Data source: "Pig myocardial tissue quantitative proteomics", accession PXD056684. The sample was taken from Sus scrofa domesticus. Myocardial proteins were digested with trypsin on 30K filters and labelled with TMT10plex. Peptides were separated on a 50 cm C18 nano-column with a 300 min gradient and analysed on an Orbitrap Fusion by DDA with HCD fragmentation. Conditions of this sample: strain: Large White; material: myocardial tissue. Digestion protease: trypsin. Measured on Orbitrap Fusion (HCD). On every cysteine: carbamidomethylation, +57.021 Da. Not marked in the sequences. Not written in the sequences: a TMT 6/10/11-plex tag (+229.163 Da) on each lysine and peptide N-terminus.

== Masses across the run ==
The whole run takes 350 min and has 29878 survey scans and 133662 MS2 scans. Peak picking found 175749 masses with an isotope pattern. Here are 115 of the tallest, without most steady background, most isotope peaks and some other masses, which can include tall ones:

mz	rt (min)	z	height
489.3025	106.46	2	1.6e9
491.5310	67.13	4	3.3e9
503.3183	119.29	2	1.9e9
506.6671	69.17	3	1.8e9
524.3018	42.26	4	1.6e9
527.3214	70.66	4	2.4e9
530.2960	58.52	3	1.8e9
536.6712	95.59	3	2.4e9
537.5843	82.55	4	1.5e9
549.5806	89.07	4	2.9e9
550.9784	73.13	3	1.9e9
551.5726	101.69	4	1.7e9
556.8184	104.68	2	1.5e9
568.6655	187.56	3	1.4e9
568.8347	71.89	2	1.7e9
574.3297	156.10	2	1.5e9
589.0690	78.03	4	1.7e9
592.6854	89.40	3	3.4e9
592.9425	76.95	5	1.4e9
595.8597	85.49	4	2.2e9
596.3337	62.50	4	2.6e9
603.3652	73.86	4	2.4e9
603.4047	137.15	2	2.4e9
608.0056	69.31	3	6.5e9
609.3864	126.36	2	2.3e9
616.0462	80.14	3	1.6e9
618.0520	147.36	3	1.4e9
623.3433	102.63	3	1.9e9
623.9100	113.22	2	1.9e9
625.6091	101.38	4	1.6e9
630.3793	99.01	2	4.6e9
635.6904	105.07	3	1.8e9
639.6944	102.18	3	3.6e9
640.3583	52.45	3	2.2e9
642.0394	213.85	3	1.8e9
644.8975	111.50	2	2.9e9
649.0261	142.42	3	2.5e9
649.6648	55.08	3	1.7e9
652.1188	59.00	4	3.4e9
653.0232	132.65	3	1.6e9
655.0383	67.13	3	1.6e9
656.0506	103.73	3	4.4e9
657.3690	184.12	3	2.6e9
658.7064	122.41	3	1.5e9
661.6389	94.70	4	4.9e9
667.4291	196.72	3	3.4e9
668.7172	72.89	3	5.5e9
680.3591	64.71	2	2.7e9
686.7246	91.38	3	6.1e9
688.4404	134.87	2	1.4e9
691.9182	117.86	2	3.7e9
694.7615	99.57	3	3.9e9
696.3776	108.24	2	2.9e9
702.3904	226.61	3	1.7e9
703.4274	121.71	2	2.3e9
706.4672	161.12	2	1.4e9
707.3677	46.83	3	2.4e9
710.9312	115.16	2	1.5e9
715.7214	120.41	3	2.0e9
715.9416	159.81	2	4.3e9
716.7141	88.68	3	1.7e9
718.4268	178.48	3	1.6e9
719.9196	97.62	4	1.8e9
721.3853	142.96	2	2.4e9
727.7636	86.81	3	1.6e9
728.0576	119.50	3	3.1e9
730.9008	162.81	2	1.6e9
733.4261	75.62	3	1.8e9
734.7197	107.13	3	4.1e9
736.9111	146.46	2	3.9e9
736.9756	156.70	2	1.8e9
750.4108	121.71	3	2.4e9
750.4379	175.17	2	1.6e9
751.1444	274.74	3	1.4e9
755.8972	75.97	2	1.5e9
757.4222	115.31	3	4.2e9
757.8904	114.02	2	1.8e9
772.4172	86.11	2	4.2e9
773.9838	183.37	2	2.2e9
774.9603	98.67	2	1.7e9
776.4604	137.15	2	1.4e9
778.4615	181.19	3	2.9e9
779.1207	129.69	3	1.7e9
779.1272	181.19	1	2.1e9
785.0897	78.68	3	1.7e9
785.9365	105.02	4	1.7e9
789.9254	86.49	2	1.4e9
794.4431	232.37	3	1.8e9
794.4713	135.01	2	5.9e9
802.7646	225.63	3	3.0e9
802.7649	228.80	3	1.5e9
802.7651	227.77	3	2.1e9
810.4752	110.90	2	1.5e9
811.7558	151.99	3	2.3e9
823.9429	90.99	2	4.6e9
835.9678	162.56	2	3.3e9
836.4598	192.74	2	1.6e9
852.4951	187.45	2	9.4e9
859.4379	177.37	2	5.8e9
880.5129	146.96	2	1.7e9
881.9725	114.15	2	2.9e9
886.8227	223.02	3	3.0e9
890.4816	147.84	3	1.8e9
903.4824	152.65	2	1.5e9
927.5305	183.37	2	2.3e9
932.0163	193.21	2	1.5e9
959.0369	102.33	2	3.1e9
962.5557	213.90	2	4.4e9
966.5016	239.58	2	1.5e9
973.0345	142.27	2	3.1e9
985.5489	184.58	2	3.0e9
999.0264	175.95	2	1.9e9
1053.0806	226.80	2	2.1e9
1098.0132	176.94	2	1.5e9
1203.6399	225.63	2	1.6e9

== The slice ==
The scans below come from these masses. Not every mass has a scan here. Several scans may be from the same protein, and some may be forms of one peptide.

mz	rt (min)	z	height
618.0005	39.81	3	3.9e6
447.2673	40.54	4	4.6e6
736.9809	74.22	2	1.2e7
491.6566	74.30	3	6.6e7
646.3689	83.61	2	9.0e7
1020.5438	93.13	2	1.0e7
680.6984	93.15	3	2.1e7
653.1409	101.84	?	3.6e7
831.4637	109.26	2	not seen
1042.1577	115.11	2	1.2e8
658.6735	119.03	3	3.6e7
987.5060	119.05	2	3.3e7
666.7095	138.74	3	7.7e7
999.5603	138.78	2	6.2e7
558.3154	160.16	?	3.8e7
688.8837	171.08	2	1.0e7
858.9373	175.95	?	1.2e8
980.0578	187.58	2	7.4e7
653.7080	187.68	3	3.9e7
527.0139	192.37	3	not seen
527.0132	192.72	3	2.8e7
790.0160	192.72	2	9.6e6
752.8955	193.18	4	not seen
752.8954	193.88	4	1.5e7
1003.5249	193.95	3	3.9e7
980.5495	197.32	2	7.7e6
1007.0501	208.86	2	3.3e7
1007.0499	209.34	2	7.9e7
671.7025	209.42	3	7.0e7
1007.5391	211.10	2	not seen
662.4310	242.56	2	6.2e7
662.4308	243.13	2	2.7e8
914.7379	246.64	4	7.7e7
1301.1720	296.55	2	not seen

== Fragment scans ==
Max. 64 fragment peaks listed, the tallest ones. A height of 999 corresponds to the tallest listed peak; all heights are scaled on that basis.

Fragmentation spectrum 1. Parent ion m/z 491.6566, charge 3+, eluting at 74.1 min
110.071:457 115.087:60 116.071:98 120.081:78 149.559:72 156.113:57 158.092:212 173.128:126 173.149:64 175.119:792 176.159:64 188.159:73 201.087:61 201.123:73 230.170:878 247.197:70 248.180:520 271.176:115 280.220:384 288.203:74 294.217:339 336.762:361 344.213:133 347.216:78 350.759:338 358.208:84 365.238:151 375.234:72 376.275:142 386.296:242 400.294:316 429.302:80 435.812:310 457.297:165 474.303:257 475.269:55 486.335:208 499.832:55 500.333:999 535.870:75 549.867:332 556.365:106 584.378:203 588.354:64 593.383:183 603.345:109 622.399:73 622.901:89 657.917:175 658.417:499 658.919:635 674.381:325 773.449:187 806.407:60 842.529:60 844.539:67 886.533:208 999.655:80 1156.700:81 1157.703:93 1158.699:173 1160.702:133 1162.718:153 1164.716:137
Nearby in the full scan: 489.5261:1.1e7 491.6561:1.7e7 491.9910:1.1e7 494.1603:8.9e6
Leading candidate: KLVAEVSLR [99%]
From: Protein-glutamine gamma-glutamyltransferase 2 (TGM2, A0A0B8RZZ6)
Peak annotations: 500.333: b5²⁺ | 230.170: whole tag | 175.119: y1 | 294.217: b1²⁺ | 350.759: b2²⁺ | 549.867: b6²⁺ | 674.381: y6 | 400.294: b3²⁺ | 435.812: b4²⁺ | 474.303: y4 | 158.092: y1-NH3 | 886.533: y8 | 584.378: b7-H2O²⁺ | 773.449: y7 | 593.383: b7²⁺ | 173.128: int SL-CO | 271.176: y2-NH3 | 603.345: y5 | 358.208: y3-NH3 | 999.655: b5 | 288.203: y2 | 201.123: int SL | 375.234: y3 | 201.087: int AE

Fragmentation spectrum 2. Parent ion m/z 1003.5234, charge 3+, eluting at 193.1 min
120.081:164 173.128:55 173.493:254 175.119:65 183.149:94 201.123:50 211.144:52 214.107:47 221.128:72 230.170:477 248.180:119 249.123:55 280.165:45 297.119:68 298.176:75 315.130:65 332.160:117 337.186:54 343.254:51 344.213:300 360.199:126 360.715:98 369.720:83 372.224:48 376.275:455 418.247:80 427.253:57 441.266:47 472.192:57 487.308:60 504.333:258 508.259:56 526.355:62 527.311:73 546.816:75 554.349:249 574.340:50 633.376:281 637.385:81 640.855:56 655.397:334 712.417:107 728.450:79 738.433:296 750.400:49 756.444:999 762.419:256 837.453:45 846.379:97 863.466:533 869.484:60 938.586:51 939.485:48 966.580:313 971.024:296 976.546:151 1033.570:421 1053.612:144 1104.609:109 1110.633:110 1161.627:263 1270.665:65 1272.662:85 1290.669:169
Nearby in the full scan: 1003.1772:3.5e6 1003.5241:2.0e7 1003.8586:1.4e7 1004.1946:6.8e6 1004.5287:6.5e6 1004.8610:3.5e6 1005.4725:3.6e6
Leading candidate: NPLTTPLSGCTFTVEGAGLTEEQK [99%]
From: Protein-glutamine gamma-glutamyltransferase 2 (TGM2, A0A0B8RZZ6)
Peak annotations: 756.444: b5 | 863.466: y5 | 230.170: whole tag | 376.275: y1 | 1033.570: y7 | 655.397: b4 | 966.580: b7 | 344.213: b1 | 738.433: b5-H2O | 633.376: y3 | 1161.627: y9 | 504.333: y2 | 762.419: y4 | 554.349: b3 | 1290.669: y10 | 120.081: imm F | 976.546: y6 | 1053.612: b8 | 1110.633: b9 | 1104.609: y8 | 183.149: int PL-CO | 1272.662: y10-H2O | 637.385: b4-H2O | 728.450: a5 | 298.176: int PLS | 221.128: int TF-CO | 315.130: int EGAG | 1270.665: b10 | 526.355: a3 | 487.308: y2-NH3 | 249.123: int TF | 173.128: int LS-CO | 211.144: int PL | 938.586: a7 | 201.123: int LS | 441.266: b2 | 280.165: int PLS-H2O

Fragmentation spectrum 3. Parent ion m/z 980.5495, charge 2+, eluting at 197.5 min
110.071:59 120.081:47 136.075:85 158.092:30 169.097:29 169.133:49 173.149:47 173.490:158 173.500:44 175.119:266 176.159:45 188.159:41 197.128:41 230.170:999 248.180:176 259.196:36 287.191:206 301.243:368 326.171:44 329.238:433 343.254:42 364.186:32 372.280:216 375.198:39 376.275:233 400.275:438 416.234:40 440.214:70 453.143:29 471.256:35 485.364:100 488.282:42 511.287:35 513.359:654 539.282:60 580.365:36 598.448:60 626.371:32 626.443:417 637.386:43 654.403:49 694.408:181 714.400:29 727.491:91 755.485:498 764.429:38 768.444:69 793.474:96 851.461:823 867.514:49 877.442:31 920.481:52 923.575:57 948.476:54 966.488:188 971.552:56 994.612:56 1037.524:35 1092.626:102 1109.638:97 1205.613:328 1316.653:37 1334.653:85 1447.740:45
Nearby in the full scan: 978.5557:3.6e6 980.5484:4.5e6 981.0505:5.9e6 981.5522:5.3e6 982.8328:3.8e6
Leading candidate: GLLIEPAAN[Deamidated]SYLLAER [99%]
From: Protein-glutamine gamma-glutamyltransferase 2 (TGM2, A0A0B8RZZ6)
Peak annotations: 230.170: whole tag | 851.461: y7 | 513.359: b3 | 755.485: b5 | 400.275: b2 | 626.443: b4 | 1205.613: y11 | 175.119: y1 | 372.280: a2 | 287.191: b1 | 966.488: y8 | 485.364: a3 | 1109.638: b9 | 727.491: a5 | 1334.653: y12 | 136.075: imm Y | 598.448: a4 | 923.575: b7 | 971.552: p-H2O²⁺ | 994.612: b8 | 948.476: y8-H2O | 1447.740: y13 | 488.282: y4 | 375.198: y3 | 764.429: y6 | 1316.653: y12-H2O | 259.196: a1 | 471.256: y4-NH3 | 1037.524: y9 | 364.186: int SYL | 158.092: y1-NH3 | 169.097: int PA

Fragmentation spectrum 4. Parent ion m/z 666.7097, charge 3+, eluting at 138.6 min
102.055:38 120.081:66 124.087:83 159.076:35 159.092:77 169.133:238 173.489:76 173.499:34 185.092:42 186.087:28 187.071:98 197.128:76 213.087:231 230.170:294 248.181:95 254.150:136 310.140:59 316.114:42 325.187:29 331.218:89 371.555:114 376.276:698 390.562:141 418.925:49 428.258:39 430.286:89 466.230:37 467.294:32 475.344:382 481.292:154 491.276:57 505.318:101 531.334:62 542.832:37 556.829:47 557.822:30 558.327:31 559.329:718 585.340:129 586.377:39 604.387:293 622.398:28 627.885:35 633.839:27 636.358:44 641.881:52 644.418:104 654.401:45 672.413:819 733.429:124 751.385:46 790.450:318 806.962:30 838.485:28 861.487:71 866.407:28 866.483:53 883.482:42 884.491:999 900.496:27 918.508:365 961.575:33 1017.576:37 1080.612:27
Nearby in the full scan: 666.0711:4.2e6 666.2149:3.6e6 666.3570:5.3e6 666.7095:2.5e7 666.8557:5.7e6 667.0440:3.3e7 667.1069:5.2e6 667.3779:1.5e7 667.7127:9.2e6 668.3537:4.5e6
Leading candidate: TVEIPDPVGAGEEVK [99%]
From: Protein-glutamine gamma-glutamyltransferase 2 (TGM2, A0A0B8RZZ6)
Peak annotations: 884.491: b6 | 672.413: b4 | 559.329: b3 | 376.276: y1 | 475.344: y2 | 918.508: y7 | 790.450: y5 | 230.170: whole tag | 604.387: y3 | 169.133: int PV-CO | 213.087: int PD | 254.150: int PVG | 733.429: y4 | 644.418: a4 | 187.071: int GE | 331.218: b1 | 430.286: b2 | 197.128: int PV | 861.487: y6 | 531.334: a3 | 310.140: int PDP | 866.483: b6-H2O | 654.401: b4-H2O | 316.114: int GEE | 185.092: int PD-CO | 586.377: y3-H2O | 102.055: imm E | 1017.576: y8 | 466.230: int PDPVG | 159.076: int GE-CO | 558.327: y9²⁺ isotope | 557.822: y9²⁺ | 325.187: int PVGA | 186.087: int GAG | 1080.612: b8 | 900.496: y7-H2O

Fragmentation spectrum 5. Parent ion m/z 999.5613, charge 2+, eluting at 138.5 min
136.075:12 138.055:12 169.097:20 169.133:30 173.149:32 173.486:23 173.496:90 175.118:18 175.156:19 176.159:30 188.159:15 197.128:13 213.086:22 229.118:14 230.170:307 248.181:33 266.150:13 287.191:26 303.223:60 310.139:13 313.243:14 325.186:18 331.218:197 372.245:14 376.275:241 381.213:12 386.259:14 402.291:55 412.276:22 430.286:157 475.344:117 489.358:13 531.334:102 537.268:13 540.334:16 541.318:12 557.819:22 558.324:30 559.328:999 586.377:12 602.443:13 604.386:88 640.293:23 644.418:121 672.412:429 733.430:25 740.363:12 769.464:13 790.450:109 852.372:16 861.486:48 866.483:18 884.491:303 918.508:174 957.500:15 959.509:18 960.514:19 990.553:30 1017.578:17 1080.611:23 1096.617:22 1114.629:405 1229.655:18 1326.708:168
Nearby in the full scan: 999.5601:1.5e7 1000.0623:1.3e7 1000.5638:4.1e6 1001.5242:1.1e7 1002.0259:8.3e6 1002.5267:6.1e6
Same neutral mass as scan 4, in a different charge state and at about the same time. The peaks in common include scan 4's y2, y3, y4, y5, y6, y7, y8 and y9²⁺.
Leading candidate: TVEIPDPVGAGEEVK [99%]
From: Protein-glutamine gamma-glutamyltransferase 2 (TGM2, A0A0B8RZZ6)
Peak annotations: 559.328: b3 | 672.412: b4 | 1114.629: y9 | 230.170: whole tag | 884.491: b6 | 376.275: y1 | 331.218: b1 | 918.508: y7 | 1326.708: y11 | 430.286: b2 | 644.418: a4 | 475.344: y2 | 790.450: y5 | 531.334: a3 | 604.386: y3 | 303.223: a1 | 402.291: a2 | 861.486: y6 | 990.553: p-H2O²⁺ | 169.133: int PV-CO | 558.324: y9²⁺ isotope | 733.430: y4 | 1080.611: b8 | 1096.617: y9-H2O | 557.819: y9²⁺ | 412.276: b2-H2O | 213.086: int PD | 325.186: int PVGA | 1229.655: y10 | 866.483: b6-H2O | 1017.578: y8 | 229.118: int VE | 197.128: int PV | 769.464: b5 | 310.139: int PDP | 537.268: int PDPVGA | 541.318: b3-H2O | 586.377: y3-H2O

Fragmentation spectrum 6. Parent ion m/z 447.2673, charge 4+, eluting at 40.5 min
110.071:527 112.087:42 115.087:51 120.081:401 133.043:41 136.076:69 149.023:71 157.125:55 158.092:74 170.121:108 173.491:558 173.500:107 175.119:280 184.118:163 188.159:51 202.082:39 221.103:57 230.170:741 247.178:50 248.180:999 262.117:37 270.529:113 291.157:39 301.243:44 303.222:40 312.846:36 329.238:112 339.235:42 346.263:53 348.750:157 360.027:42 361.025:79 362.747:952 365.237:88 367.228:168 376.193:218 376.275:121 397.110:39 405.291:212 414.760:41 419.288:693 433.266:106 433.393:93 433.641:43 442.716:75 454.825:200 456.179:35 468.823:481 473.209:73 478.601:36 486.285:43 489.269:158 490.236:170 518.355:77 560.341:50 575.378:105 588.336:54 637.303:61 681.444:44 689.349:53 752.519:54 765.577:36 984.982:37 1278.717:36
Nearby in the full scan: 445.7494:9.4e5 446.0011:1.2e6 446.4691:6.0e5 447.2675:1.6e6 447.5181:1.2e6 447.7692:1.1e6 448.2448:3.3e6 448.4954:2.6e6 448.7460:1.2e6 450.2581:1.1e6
Leading candidate: HKLVVNFNSNR [99%]
From: Protein-glutamine gamma-glutamyltransferase 2 (TGM2, A0A0B8RZZ6)
Peak annotations: 362.747: b2²⁺ | 230.170: whole tag | 419.288: b3²⁺ | 110.071: imm H | 468.823: b4²⁺ | 120.081: imm F | 175.119: y1 | 376.193: y3 | 490.236: y4 | 367.228: b1 | 184.118: b1²⁺ | 575.378: b6²⁺ | 518.355: b5²⁺ | 158.092: y1-NH3 | 473.209: y4-NH3 | 637.303: y5 | 112.087: imm R-NH3 | 339.235: a1 | 202.082: int NS | 262.117: int NF

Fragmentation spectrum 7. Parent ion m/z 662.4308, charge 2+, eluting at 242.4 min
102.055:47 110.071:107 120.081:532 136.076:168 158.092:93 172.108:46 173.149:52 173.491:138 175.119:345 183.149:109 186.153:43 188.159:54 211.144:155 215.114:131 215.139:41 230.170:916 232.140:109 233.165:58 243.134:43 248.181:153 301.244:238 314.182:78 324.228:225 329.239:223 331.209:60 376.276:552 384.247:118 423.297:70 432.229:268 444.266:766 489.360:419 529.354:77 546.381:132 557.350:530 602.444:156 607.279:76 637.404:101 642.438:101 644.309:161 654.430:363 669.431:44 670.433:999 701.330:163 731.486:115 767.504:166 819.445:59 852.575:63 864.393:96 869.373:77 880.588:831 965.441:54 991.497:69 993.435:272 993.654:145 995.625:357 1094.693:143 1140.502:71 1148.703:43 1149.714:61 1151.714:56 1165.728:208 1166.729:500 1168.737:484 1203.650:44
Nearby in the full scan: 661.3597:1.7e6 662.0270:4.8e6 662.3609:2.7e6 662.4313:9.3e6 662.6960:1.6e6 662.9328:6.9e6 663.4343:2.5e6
Leading candidate: VDLLPLLVGR [99%]
From: Protein-glutamine gamma-glutamyltransferase 2 (TGM2, A0A0B8RZZ6)
Peak annotations: 670.433: b4 | 230.170: whole tag | 444.266: b2 | 557.350: b3 | 654.430: y6 | 995.625: y9 | 175.119: y1 | 301.244: a1 | 324.228: int LLP | 329.239: b1 | 211.144: int LP | 993.654: b7 | 215.114: y2-NH3 | 183.149: int LP-CO | 232.140: y2 | 642.438: a4 | 637.404: y6-NH3 | 158.092: y1-NH3 | 314.182: y3-NH3 | 529.354: a3 | 423.297: int PLLV | 331.209: y3

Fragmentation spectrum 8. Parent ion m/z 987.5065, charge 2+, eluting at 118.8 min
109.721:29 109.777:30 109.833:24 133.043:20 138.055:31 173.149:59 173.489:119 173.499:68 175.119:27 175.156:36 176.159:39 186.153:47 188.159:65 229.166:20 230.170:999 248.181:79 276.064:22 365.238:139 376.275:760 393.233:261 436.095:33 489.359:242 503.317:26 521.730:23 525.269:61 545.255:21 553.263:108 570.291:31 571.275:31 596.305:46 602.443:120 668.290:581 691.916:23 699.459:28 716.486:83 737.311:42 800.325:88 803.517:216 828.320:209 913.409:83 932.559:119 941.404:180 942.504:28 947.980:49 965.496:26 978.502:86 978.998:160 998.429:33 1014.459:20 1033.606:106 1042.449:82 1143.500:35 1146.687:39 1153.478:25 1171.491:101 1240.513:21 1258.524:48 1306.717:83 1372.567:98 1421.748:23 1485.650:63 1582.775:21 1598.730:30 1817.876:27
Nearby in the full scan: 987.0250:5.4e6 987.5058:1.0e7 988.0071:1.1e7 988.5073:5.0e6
Leading candidate: YCDCLTESNLIK [99%]
From: Protein-glutamine gamma-glutamyltransferase 2 (TGM2, A0A0B8RZZ6)
Peak annotations: 230.170: whole tag | 376.275: y1 | 668.290: b3 | 393.233: b1 | 489.359: y2 | 803.517: y5 | 828.320: b4 | 941.404: b5 | 978.998: p-NH3²⁺ | 365.238: a1 | 602.443: y3 | 932.559: y6 | 553.263: b2 | 1033.606: y7 | 1171.491: b7 | 1372.567: b9 | 800.325: a4 | 978.502: p-H2O²⁺ | 1306.717: y9 | 913.409: a5 | 716.486: y4 | 1042.449: b6 | 1485.650: b10 | 525.269: a2 | 1258.524: b8 | 1146.687: y8 | 1143.500: a7 | 436.095: int CDC | 1598.730: b11 | 699.459: y4-NH3 | 1153.478: b7-H2O | 1421.748: y10 | 276.064: int CD | 1240.513: b8-H2O | 1014.459: a6 | 133.043: imm C(cam)

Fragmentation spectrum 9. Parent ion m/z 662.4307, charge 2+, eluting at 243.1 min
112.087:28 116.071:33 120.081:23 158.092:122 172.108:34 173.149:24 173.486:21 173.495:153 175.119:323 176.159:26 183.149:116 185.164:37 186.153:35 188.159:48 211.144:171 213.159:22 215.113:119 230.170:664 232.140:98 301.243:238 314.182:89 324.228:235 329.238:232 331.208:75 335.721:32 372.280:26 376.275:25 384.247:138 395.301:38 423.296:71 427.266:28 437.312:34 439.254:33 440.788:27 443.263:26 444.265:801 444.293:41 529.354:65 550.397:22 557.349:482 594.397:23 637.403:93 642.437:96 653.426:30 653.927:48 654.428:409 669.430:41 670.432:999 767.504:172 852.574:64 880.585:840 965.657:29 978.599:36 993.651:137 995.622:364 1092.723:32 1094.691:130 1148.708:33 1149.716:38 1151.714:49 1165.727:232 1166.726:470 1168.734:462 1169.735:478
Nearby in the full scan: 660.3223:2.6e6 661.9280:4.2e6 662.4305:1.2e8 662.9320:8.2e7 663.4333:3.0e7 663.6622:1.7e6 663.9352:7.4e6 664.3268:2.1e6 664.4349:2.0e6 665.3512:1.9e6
The same precursor as scan 7. Shared peaks include scan 7's b3, b4, b7, y1, y2, y3, y6 and y9.
Leading candidate: VDLLPLLVGR [99%]
From: Protein-glutamine gamma-glutamyltransferase 2 (TGM2, A0A0B8RZZ6)
Peak annotations: 670.432: b4 | 444.265: b2 | 230.170: whole tag | 557.349: b3 | 654.428: y6 | 995.622: y9 | 175.119: y1 | 301.243: a1 | 324.228: int LLP | 329.238: b1 | 211.144: int LP | 993.651: b7 | 158.092: y1-NH3 | 215.113: y2-NH3 | 183.149: int LP-CO | 232.140: y2 | 642.437: a4 | 637.403: y6-NH3 | 314.182: y3-NH3 | 331.208: y3 | 423.296: int PLLV | 529.354: a3 | 444.293: y4 | 185.164: int LV-CO | 978.599: y9-NH3 | 437.312: int LLPL | 439.254: int DLLP | 1092.723: b8 | 653.426: p-H2O²⁺ | 965.657: a7 | 427.266: y4-NH3 | 112.087: imm R-NH3 | 213.159: int LV

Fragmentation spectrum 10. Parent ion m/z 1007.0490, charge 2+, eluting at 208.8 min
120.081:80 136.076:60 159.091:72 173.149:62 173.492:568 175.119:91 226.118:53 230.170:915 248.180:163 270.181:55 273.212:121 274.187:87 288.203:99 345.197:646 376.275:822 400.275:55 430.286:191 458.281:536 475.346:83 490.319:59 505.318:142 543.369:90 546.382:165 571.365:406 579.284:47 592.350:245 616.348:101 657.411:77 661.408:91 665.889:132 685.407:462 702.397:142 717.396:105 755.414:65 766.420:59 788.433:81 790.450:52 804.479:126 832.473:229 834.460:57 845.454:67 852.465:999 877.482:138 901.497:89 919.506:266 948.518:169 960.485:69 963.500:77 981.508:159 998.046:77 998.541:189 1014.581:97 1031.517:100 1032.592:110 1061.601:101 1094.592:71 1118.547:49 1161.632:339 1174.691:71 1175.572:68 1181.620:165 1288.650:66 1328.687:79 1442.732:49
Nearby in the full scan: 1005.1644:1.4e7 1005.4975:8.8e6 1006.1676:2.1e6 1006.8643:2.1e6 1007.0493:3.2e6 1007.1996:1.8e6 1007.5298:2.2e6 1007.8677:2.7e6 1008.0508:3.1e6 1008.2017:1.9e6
Leading candidate: DLLNFSLEPYSEK [99%]
From: Protein-glutamine gamma-glutamyltransferase 2 (TGM2, A0A0B8RZZ6)
Peak annotations: 852.465: y5 | 230.170: whole tag | 376.275: y1 | 345.197: b1 | 458.281: b2 | 685.407: b4 | 571.365: b3 | 1161.632: b8 | 919.506: b6 | 592.350: y3 | 832.473: b5 | 430.286: a2 | 998.541: p-NH3²⁺ | 1181.620: y8 | 981.508: y6 | 505.318: y2 | 804.479: a5 | 1032.592: b7 | 1014.581: b7-H2O | 543.369: a3 | 901.497: b6-H2O | 120.081: imm F | 1328.687: y9 | 998.046: p-H2O²⁺ | 657.411: a4 | 963.500: y6-H2O | 1094.592: y7 | 755.414: y4 | 136.076: imm Y | 834.460: y5-H2O | 1442.732: y10

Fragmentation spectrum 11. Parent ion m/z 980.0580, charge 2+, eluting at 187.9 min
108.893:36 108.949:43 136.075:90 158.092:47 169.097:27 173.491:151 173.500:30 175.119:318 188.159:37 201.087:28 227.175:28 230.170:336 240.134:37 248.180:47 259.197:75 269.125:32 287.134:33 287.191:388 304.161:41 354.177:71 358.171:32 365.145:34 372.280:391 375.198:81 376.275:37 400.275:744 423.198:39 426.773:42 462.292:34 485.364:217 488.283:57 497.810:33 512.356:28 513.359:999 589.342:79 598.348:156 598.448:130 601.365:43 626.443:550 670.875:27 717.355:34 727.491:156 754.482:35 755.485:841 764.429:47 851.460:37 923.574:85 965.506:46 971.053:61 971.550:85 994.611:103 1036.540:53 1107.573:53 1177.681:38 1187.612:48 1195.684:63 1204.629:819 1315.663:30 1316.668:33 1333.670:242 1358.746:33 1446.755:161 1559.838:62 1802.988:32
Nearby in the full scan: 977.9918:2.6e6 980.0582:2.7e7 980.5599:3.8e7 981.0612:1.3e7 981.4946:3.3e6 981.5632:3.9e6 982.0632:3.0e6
Against scan 3, the neutral mass is about 0.98 Da lighter. Recurring here: scan 3's b5, b7, b8, y1, y3, y4, y6 and y7. Moved by the same mass: scan 3's y8 to 965.506, y9 to 1036.540, y11 to 1204.629, y12 to 1333.670, y13 to 1446.755.
Leading candidate: GLLIEPAANSYLLAER [99%]
From: Protein-glutamine gamma-glutamyltransferase 2 (TGM2, A0A0B8RZZ6)
Peak annotations: 513.359: b3 | 755.485: b5 | 1204.629: y11 | 400.275: b2 | 626.443: b4 | 372.280: a2 | 287.191: b1 | 230.170: whole tag | 175.119: y1 | 1333.670: y12 | 485.364: a3 | 1446.755: y13 | 727.491: a5 | 598.448: a4 | 994.611: b8 | 136.075: imm Y | 923.574: b7 | 971.550: p-NH3²⁺ | 375.198: y3 | 259.197: a1 | 354.177: int PAAN | 1195.684: b10 | 1559.838: y14 | 971.053: p-H2O²⁺ | 488.283: y4 | 1107.573: y10 | 1036.540: y9 | 1187.612: y11-NH3 | 764.429: y6 | 158.092: y1-NH3 | 965.506: y8 | 601.365: y5 | 304.161: y2 | 1177.681: b10-H2O | 240.134: int PAA | 851.460: y7 | 365.145: int NSY | 287.134: y2-NH3 | 1316.668: y12-H2O isotope | 1358.746: b11 | 358.171: y3-NH3 | 1315.663: y12-H2O | 201.087: int AE | 227.175: int LL | 169.097: int PA

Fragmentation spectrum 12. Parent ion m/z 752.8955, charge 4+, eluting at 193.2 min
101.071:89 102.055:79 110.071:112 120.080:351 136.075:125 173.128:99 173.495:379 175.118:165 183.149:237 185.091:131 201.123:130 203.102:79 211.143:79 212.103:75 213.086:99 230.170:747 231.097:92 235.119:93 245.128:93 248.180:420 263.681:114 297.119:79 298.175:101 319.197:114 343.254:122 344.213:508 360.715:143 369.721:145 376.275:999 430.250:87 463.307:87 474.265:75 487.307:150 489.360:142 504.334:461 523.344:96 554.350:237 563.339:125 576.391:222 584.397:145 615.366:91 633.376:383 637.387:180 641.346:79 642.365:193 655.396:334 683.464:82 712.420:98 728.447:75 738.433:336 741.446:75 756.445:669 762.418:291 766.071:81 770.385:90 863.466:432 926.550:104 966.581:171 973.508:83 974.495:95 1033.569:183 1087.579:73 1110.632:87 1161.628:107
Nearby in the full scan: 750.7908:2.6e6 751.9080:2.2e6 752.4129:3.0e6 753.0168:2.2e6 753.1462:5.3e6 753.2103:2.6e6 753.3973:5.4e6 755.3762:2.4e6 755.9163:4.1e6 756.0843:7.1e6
Same neutral mass as scan 2, at another charge and at about the same time. Shared peaks include that scan's b9, y1, y2, y3, y4, y5, y7 and y9.
Leading candidate: NPLTTPLSGCTFTVEGAGLTEEQK [99%]
From: Protein-glutamine gamma-glutamyltransferase 2 (TGM2, A0A0B8RZZ6)
Peak annotations: 376.275: y1 | 230.170: whole tag | 756.445: b5 | 344.213: b1 | 504.334: y2 | 863.466: y5 | 633.376: y3 | 120.080: imm F | 738.433: b5-H2O | 655.396: b4 | 762.418: y4 | 183.149: int PL-CO | 554.350: b3 | 1033.569: y7 | 637.387: b4-H2O | 966.581: b7 | 487.307: y2-NH3 | 185.091: int TT-H2O | 201.123: int LS | 1161.628: y9 | 298.175: int PLS | 213.086: int TE-H2O | 173.128: int LS-CO | 231.097: int TE | 615.366: y3-H2O | 101.071: imm Q | 1110.632: b9 | 211.143: int PL | 102.055: imm E | 203.102: int TT | 728.447: a5 | 1087.579: y8-NH3

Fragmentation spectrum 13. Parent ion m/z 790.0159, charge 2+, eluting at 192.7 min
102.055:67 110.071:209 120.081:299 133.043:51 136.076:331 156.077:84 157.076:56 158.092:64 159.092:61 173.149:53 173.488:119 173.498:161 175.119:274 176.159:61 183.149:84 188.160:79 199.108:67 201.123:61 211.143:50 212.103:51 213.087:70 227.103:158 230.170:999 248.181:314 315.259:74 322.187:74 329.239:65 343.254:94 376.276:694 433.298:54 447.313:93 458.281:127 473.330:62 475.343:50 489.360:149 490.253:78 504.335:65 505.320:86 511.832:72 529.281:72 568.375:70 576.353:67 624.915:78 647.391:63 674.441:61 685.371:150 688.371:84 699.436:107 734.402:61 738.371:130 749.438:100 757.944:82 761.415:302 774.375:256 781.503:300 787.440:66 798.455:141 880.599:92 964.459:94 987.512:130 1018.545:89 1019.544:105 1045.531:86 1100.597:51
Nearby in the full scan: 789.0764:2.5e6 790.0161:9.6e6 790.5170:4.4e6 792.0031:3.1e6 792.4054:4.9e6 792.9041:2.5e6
Compared with scan 7, the neutral mass is about 255.17 Da heavier. Recurring here: scan 7's b1 and y1. Shifted by that mass: scan 7's b2 to 699.436 (b4 here).
Leading candidate: VRVDLLPLLVGR [90%]
From: Protein-glutamine gamma-glutamyltransferase 2 (TGM2, A0A0B8RZZ6)
Peak annotations: 230.170: whole tag | 781.503: p-NH3²⁺ | 175.119: y1 | 699.436: b4 | 880.599: y8 | 624.915: b9²⁺ | 511.832: b7²⁺ | 568.375: b8²⁺ | 329.239: b1 | 158.092: y1-NH3

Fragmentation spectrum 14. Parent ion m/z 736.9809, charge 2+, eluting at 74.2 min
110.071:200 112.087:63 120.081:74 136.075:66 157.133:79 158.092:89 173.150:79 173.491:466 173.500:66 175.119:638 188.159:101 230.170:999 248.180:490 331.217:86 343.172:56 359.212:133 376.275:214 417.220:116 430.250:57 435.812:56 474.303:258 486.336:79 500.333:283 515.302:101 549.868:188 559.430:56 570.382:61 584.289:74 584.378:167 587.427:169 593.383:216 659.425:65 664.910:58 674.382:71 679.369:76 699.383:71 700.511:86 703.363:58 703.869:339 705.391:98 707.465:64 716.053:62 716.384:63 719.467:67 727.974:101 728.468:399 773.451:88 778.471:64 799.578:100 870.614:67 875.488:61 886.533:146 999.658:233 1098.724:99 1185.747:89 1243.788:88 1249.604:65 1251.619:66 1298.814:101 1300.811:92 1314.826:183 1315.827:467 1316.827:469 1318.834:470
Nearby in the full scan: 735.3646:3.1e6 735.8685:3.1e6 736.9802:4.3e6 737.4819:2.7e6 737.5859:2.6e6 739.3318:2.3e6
Same neutral mass as scan 1, at another charge and at about the same time. Recurring here: that scan's b5²⁺, b6²⁺, b7²⁺, y1, y4, y6, y7 and y8.
Leading candidate: KLVAEVSLR [99%]
From: Protein-glutamine gamma-glutamyltransferase 2 (TGM2, A0A0B8RZZ6)
Peak annotations: 230.170: whole tag | 175.119: y1 | 728.468: p-NH3²⁺ | 500.333: b5²⁺ | 474.303: y4 | 999.658: b5 | 593.383: b7²⁺ | 549.868: b6²⁺ | 587.427: b1 | 584.378: b7-H2O²⁺ | 886.533: y8 | 727.974: p-H2O²⁺ | 799.578: b3 | 1098.724: b6 | 158.092: y1-NH3 | 773.451: y7 | 700.511: b2 | 674.382: y6 | 870.614: b4 | 112.087: imm R-NH3 | 435.812: b4²⁺ | 559.430: a1

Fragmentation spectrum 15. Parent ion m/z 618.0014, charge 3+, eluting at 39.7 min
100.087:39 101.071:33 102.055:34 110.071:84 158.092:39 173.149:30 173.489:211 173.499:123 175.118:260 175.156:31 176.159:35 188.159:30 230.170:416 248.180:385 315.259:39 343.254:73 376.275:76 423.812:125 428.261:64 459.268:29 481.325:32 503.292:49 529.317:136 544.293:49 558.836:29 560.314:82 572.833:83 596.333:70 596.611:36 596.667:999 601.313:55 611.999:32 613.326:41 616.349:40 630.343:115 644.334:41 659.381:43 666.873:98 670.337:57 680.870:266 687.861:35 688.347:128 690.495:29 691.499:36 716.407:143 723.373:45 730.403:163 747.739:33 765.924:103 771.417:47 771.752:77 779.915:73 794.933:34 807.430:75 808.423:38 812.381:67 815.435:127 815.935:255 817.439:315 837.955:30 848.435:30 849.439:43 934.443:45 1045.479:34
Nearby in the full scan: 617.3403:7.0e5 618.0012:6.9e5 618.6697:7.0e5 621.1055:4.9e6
Leading candidate: LADKEESEVAM[Oxidation]R [99%]
From: Protein-glutamine gamma-glutamyltransferase 2 (TGM2, A0A0B8RZZ6)
Peak annotations: 596.667: p-CH4SO³⁺ | 230.170: whole tag | 680.870: b8²⁺ | 175.118: y1 | 730.403: b9²⁺ | 529.317: b3 | 765.924: b10²⁺ | 572.833: b6²⁺ | 343.254: b1 | 428.261: y4-CH4SO | 644.334: y6-CH4SO | 616.349: b7²⁺ | 315.259: a1 | 158.092: y1-NH3 | 102.055: imm E | 611.999: p-H2O³⁺
Further peaks fit a co-eluting peptide: DAQGSVQCDVTGQVR, 3+, precursor 616.97. Ions: 459.268: y4 | 544.293: b3 | 560.314: y5 | 601.313: b4 | 659.381: y6 | 688.347: b5 | 934.443: y8

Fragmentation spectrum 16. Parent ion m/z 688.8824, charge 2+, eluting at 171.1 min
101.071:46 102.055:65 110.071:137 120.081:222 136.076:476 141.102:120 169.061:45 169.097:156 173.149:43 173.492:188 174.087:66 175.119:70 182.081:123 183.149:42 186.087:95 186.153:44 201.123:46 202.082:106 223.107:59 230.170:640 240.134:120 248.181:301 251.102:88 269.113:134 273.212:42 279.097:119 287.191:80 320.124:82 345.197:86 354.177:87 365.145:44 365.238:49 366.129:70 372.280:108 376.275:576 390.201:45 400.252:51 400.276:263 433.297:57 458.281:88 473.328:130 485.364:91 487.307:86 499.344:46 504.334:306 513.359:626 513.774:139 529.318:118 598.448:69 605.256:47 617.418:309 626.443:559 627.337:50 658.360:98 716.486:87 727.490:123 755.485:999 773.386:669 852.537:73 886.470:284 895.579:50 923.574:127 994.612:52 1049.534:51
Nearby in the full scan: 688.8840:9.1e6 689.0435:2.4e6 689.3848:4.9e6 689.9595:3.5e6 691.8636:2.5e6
Relative to scan 11, the neutral mass is about 582.35 Da lighter. Recurring here: that scan's b1, b2, b3, b4, b5, b7 and b8. Shifted by that mass: that scan's y6 to 182.081 (y1 here), y7 to 269.113 (y2 here).
Leading candidate: GLLIEPAANSY [99%]
From: Protein-glutamine gamma-glutamyltransferase 2 (TGM2, A0A0B8RZZ6)
Peak annotations: 755.485: b5 | 230.170: whole tag | 513.359: b3 | 626.443: b4 | 136.076: imm Y | 400.276: b2 | 269.113: y2 | 923.574: b7 | 727.490: a5 | 182.081: y1 | 240.134: int PAA | 372.280: a2 | 485.364: a3 | 251.102: y2-H2O | 354.177: int PAAN | 287.191: b1 | 852.537: b6 | 366.129: y3-NH3 | 598.448: a4 | 102.055: imm E | 994.612: b8 | 895.579: a7 | 605.256: y6-NH3 | 365.145: y3-H2O

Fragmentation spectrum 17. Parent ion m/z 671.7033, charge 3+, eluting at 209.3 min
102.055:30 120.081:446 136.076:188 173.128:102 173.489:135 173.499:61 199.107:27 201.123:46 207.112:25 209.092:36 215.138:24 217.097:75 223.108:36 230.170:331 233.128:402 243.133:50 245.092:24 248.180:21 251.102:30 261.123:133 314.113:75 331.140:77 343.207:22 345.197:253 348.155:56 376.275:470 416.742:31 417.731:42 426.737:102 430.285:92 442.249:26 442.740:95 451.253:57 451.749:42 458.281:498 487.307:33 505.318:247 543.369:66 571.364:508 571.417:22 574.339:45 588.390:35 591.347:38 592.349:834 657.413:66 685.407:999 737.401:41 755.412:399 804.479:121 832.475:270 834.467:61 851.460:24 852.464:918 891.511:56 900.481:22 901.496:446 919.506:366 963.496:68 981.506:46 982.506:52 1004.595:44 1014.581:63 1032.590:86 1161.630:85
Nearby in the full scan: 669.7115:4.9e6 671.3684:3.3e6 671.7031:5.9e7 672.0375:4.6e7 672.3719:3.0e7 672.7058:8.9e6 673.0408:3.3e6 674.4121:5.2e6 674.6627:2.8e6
Same neutral mass as scan 10, in a different charge state. The peaks in common include that scan's b7, b8, y1, y2, y3, y4, y5 and y6.
Leading candidate: DLLNFSLEPYSEK [99%]
From: Protein-glutamine gamma-glutamyltransferase 2 (TGM2, A0A0B8RZZ6)
Peak annotations: 685.407: b4 | 852.464: y5 | 592.349: y3 | 571.364: b3 | 458.281: b2 | 376.275: y1 | 901.496: b6-H2O | 120.081: imm F | 233.128: int PY-CO | 755.412: y4 | 919.506: b6 | 230.170: whole tag | 832.475: b5 | 345.197: b1 | 505.318: y2 | 136.076: imm Y | 261.123: int PY | 804.479: a5 | 426.737: y5²⁺ | 173.128: int SL-CO | 430.285: a2 | 1032.590: b7 | 1161.630: b8 | 963.496: y6-H2O | 543.369: a3 | 657.413: a4 | 1014.581: b7-H2O | 348.155: int PYS | 891.511: a6 | 982.506: y6 isotope | 243.133: int LE | 201.123: int SL | 981.506: y6 | 574.339: y3-H2O | 1004.595: a7 | 417.731: y5-H2O²⁺ | 737.401: y4-H2O | 223.108: int YS-CO | 487.307: y2-H2O | 251.102: int YS | 102.055: imm E | 215.138: int LE-CO

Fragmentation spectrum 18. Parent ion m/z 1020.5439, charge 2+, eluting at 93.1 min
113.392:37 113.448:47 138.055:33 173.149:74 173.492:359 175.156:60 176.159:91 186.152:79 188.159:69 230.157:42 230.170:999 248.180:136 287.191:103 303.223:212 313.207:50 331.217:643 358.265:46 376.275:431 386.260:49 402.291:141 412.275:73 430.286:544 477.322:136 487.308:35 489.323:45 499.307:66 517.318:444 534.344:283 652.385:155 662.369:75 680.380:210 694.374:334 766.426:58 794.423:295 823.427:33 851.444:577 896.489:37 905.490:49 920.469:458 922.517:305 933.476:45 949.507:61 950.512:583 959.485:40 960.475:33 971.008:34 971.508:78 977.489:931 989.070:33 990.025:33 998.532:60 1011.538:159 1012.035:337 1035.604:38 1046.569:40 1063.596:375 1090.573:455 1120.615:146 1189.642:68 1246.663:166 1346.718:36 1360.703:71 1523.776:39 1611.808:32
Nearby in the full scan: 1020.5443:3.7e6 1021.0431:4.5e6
Leading candidate: TVSYNGVLGPECGTK [99%]
From: Protein-glutamine gamma-glutamyltransferase 2 (TGM2, A0A0B8RZZ6)
Peak annotations: 230.170: whole tag | 977.489: y7 | 331.217: b1 | 950.512: b7 | 851.444: b6 | 430.286: b2 | 920.469: y6 | 1090.573: y8 | 517.318: b3 | 376.275: y1 | 1063.596: b8 | 1012.035: p-NH3²⁺ | 694.374: y4 | 922.517: a7 | 794.423: b5 | 534.344: y3 | 303.223: a1 | 680.380: b4 | 1246.663: y10 | 1011.538: p-H2O²⁺ | 652.385: a4 | 1120.615: b9 | 402.291: a2 | 477.322: y2 | 662.369: b4-H2O | 412.275: b2-H2O | 1360.703: y11 | 1189.642: y9 | 499.307: b3-H2O | 766.426: a5 | 358.265: y1-H2O | 489.323: a3 | 959.485: y7-H2O | 1046.569: b8-NH3 | 1523.776: y12 | 1035.604: a8 | 1346.718: b11

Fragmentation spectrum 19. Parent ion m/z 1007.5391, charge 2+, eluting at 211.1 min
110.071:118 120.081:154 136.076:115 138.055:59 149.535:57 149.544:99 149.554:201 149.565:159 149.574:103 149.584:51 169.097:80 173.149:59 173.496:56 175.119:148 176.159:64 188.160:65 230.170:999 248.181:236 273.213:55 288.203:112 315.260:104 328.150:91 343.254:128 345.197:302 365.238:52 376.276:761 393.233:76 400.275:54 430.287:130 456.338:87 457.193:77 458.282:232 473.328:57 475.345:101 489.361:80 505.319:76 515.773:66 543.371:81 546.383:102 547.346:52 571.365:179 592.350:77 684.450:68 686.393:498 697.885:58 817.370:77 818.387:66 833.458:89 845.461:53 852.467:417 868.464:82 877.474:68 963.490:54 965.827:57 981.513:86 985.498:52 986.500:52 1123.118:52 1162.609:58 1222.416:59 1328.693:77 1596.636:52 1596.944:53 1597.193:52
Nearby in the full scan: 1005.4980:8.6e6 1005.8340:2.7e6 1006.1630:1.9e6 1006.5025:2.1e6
Against scan 17, this peptide measures about 0.98 Da heavier. Recurring here: scan 17's b1, b2, b3, y1, y2, y3, y5 and y6. Moved by the same mass: that scan's b4 to 686.393, b5 to 833.458, b8 to 1162.609.
Leading candidate: DLLN[Deamidated]FSLEPYSEK [99%]
From: Protein-glutamine gamma-glutamyltransferase 2 (TGM2, A0A0B8RZZ6)
Peak annotations: 230.170: whole tag | 376.276: y1 | 686.393: b4 | 852.467: y5 | 345.197: b1 | 458.282: b2 | 571.365: b3 | 120.081: imm F | 430.287: a2 | 136.076: imm Y | 833.458: b5 | 981.513: y6 | 543.371: a3 | 592.350: y3 | 1328.693: y9 | 505.319: y2 | 1162.609: b8 | 963.490: y6-H2O

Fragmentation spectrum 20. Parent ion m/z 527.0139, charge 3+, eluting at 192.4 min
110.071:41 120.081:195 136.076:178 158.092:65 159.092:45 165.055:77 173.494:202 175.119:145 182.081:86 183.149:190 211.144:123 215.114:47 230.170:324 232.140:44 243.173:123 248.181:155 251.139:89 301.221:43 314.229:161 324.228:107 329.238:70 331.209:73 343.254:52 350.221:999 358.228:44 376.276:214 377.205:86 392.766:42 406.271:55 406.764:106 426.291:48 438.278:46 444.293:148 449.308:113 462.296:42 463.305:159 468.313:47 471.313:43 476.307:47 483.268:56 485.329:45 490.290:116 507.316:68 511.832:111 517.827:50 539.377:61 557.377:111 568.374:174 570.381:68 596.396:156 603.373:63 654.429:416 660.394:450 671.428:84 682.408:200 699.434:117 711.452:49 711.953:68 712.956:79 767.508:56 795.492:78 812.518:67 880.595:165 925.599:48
The same neutral mass as scan 13, at another charge and at about the same time. The peaks in common include that scan's b1, b4, b7²⁺, b8²⁺, y1 and y8.
Leading candidate: VRVDLLPLLVGR [99%]
From: Protein-glutamine gamma-glutamyltransferase 2 (TGM2, A0A0B8RZZ6)
Peak annotations: 350.221: b4²⁺ | 654.429: y6 | 230.170: whole tag | 682.408: b4-NH3 | 183.149: int LP-CO | 568.374: b8²⁺ | 880.595: y8 | 463.305: b6²⁺ | 444.293: y4 | 175.119: y1 | 243.173: b2²⁺ | 211.144: int LP | 699.434: b4 | 511.832: b7²⁺ | 557.377: y5 | 324.228: int LLP | 406.764: b5²⁺ | 795.492: b5-NH3 | 331.209: y3 | 329.238: b1 | 812.518: b5 | 158.092: y1-NH3 | 767.508: y7 | 925.599: b6 | 215.114: y2-NH3 | 468.313: b2-NH3 | 232.140: y2

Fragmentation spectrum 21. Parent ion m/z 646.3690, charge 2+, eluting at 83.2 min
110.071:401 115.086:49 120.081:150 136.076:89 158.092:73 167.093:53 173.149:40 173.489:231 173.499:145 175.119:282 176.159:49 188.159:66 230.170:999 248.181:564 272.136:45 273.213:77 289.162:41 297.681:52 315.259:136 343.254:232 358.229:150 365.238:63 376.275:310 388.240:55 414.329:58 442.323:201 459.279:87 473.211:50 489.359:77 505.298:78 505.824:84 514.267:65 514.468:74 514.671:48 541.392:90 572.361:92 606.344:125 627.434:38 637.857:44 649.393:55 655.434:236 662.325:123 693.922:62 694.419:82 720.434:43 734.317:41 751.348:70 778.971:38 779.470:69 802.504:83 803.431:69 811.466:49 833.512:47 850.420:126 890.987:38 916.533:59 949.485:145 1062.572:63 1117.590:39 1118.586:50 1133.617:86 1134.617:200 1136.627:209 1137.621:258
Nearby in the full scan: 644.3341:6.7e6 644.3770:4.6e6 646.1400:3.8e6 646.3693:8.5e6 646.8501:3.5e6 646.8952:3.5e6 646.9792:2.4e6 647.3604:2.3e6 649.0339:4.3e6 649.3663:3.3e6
Leading candidate: LVVNFNSNR [99%]
From: Protein-glutamine gamma-glutamyltransferase 2 (TGM2, A0A0B8RZZ6)
Peak annotations: 230.170: whole tag | 175.119: y1 | 655.434: b4 | 343.254: b1 | 442.323: b2 | 120.081: imm F | 949.485: y8 | 315.259: a1 | 850.420: y7 | 541.392: b3 | 802.504: b5 | 158.092: y1-NH3 | 751.348: y6 | 414.329: a2 | 473.211: y4-NH3 | 272.136: y2-NH3 | 637.857: p-NH3²⁺ | 289.162: y2 | 734.317: y6-NH3
Further peaks fit a co-eluting peptide: ASALACLK, 2+, precursor 646.39. Ions: 376.275: y1 | 388.240: b2 | 459.279: b3 | 489.359: y2 | 572.361: b4 | 649.393: y3 | 803.431: b6 | 833.512: y5

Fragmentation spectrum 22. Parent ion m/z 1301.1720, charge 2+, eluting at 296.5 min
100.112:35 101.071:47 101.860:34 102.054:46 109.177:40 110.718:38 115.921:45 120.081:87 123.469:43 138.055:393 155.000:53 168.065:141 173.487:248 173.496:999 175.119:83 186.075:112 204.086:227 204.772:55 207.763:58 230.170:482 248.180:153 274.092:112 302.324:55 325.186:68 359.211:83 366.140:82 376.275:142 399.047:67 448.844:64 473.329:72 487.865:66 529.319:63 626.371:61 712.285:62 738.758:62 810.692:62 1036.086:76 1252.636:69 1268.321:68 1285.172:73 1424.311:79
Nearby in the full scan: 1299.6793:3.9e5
Leading candidate: no reliable match

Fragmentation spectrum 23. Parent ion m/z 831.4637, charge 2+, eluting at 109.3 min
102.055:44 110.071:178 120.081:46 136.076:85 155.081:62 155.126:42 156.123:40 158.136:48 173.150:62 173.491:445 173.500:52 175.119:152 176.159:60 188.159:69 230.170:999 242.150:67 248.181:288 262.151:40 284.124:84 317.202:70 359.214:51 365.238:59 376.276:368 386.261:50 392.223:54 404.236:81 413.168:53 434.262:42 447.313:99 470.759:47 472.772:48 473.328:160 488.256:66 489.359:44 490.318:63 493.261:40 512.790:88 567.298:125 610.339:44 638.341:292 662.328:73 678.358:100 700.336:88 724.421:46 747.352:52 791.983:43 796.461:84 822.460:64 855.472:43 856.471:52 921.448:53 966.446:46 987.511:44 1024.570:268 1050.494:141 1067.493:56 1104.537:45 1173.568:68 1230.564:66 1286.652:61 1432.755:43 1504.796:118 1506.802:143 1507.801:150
Leading candidate: none found
A peptide near this m/z would explain some peaks: SSYAPGEEIVYTCQPGYVSR, 3+, precursor 831.40. Ions: 175.119: y1 | 262.151: y2 | 404.236: b2 | 567.298: b3 | 678.358: y6 | 921.448: b7 | 966.446: y8 | 1050.494: b8 | 1067.493: y9 | 1230.564: y10

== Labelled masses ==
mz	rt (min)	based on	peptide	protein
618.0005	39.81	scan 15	LADKEESEVAM[Oxidation]R	TGM2
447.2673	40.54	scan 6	HKLVVNFNSNR	TGM2
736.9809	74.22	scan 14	KLVAEVSLR	TGM2
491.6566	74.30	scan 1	KLVAEVSLR	TGM2
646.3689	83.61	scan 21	LVVNFNSNR	TGM2
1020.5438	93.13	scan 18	TVSYNGVLGPECGTK	TGM2
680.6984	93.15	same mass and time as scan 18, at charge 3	TVSYNGVLGPECGTK	TGM2
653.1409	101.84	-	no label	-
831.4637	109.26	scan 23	no label	-
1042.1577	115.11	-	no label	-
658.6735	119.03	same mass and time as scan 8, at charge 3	YCDCLTESNLIK	TGM2
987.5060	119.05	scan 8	YCDCLTESNLIK	TGM2
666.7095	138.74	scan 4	TVEIPDPVGAGEEVK	TGM2
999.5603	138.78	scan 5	TVEIPDPVGAGEEVK	TGM2
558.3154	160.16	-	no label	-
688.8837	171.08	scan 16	GLLIEPAANSY	TGM2
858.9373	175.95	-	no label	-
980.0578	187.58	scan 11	GLLIEPAANSYLLAER	TGM2
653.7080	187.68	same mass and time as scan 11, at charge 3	GLLIEPAANSYLLAER	TGM2
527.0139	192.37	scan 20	VRVDLLPLLVGR	TGM2
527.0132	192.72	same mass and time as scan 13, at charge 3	VRVDLLPLLVGR	TGM2
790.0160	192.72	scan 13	VRVDLLPLLVGR	TGM2
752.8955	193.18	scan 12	NPLTTPLSGCTFTVEGAGLTEEQK	TGM2
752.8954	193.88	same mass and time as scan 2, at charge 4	NPLTTPLSGCTFTVEGAGLTEEQK	TGM2
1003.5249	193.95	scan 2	NPLTTPLSGCTFTVEGAGLTEEQK	TGM2
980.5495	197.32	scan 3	GLLIEPAAN[Deamidated]SYLLAER	TGM2
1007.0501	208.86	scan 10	DLLNFSLEPYSEK	TGM2
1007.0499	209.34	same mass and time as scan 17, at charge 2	DLLNFSLEPYSEK	TGM2
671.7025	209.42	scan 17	DLLNFSLEPYSEK	TGM2
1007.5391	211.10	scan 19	DLLN[Deamidated]FSLEPYSEK	TGM2
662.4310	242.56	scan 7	VDLLPLLVGR	TGM2
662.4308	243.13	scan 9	VDLLPLLVGR	TGM2
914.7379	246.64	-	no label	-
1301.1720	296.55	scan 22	no label	-

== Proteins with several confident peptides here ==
- Scans 1, 2, 3, 4, 5, 6, 7, 8, 9, 10, 11, 12, 13, 14, 15, 16, 17, 18, 19, 20 and 21: 13 peptides of Protein-glutamine gamma-glutamyltransferase 2 (TGM2, A0A0B8RZZ6). These scans cover residues 465-476, 513-540, 551-562, 565-580 and 602-672 of its 687 residues.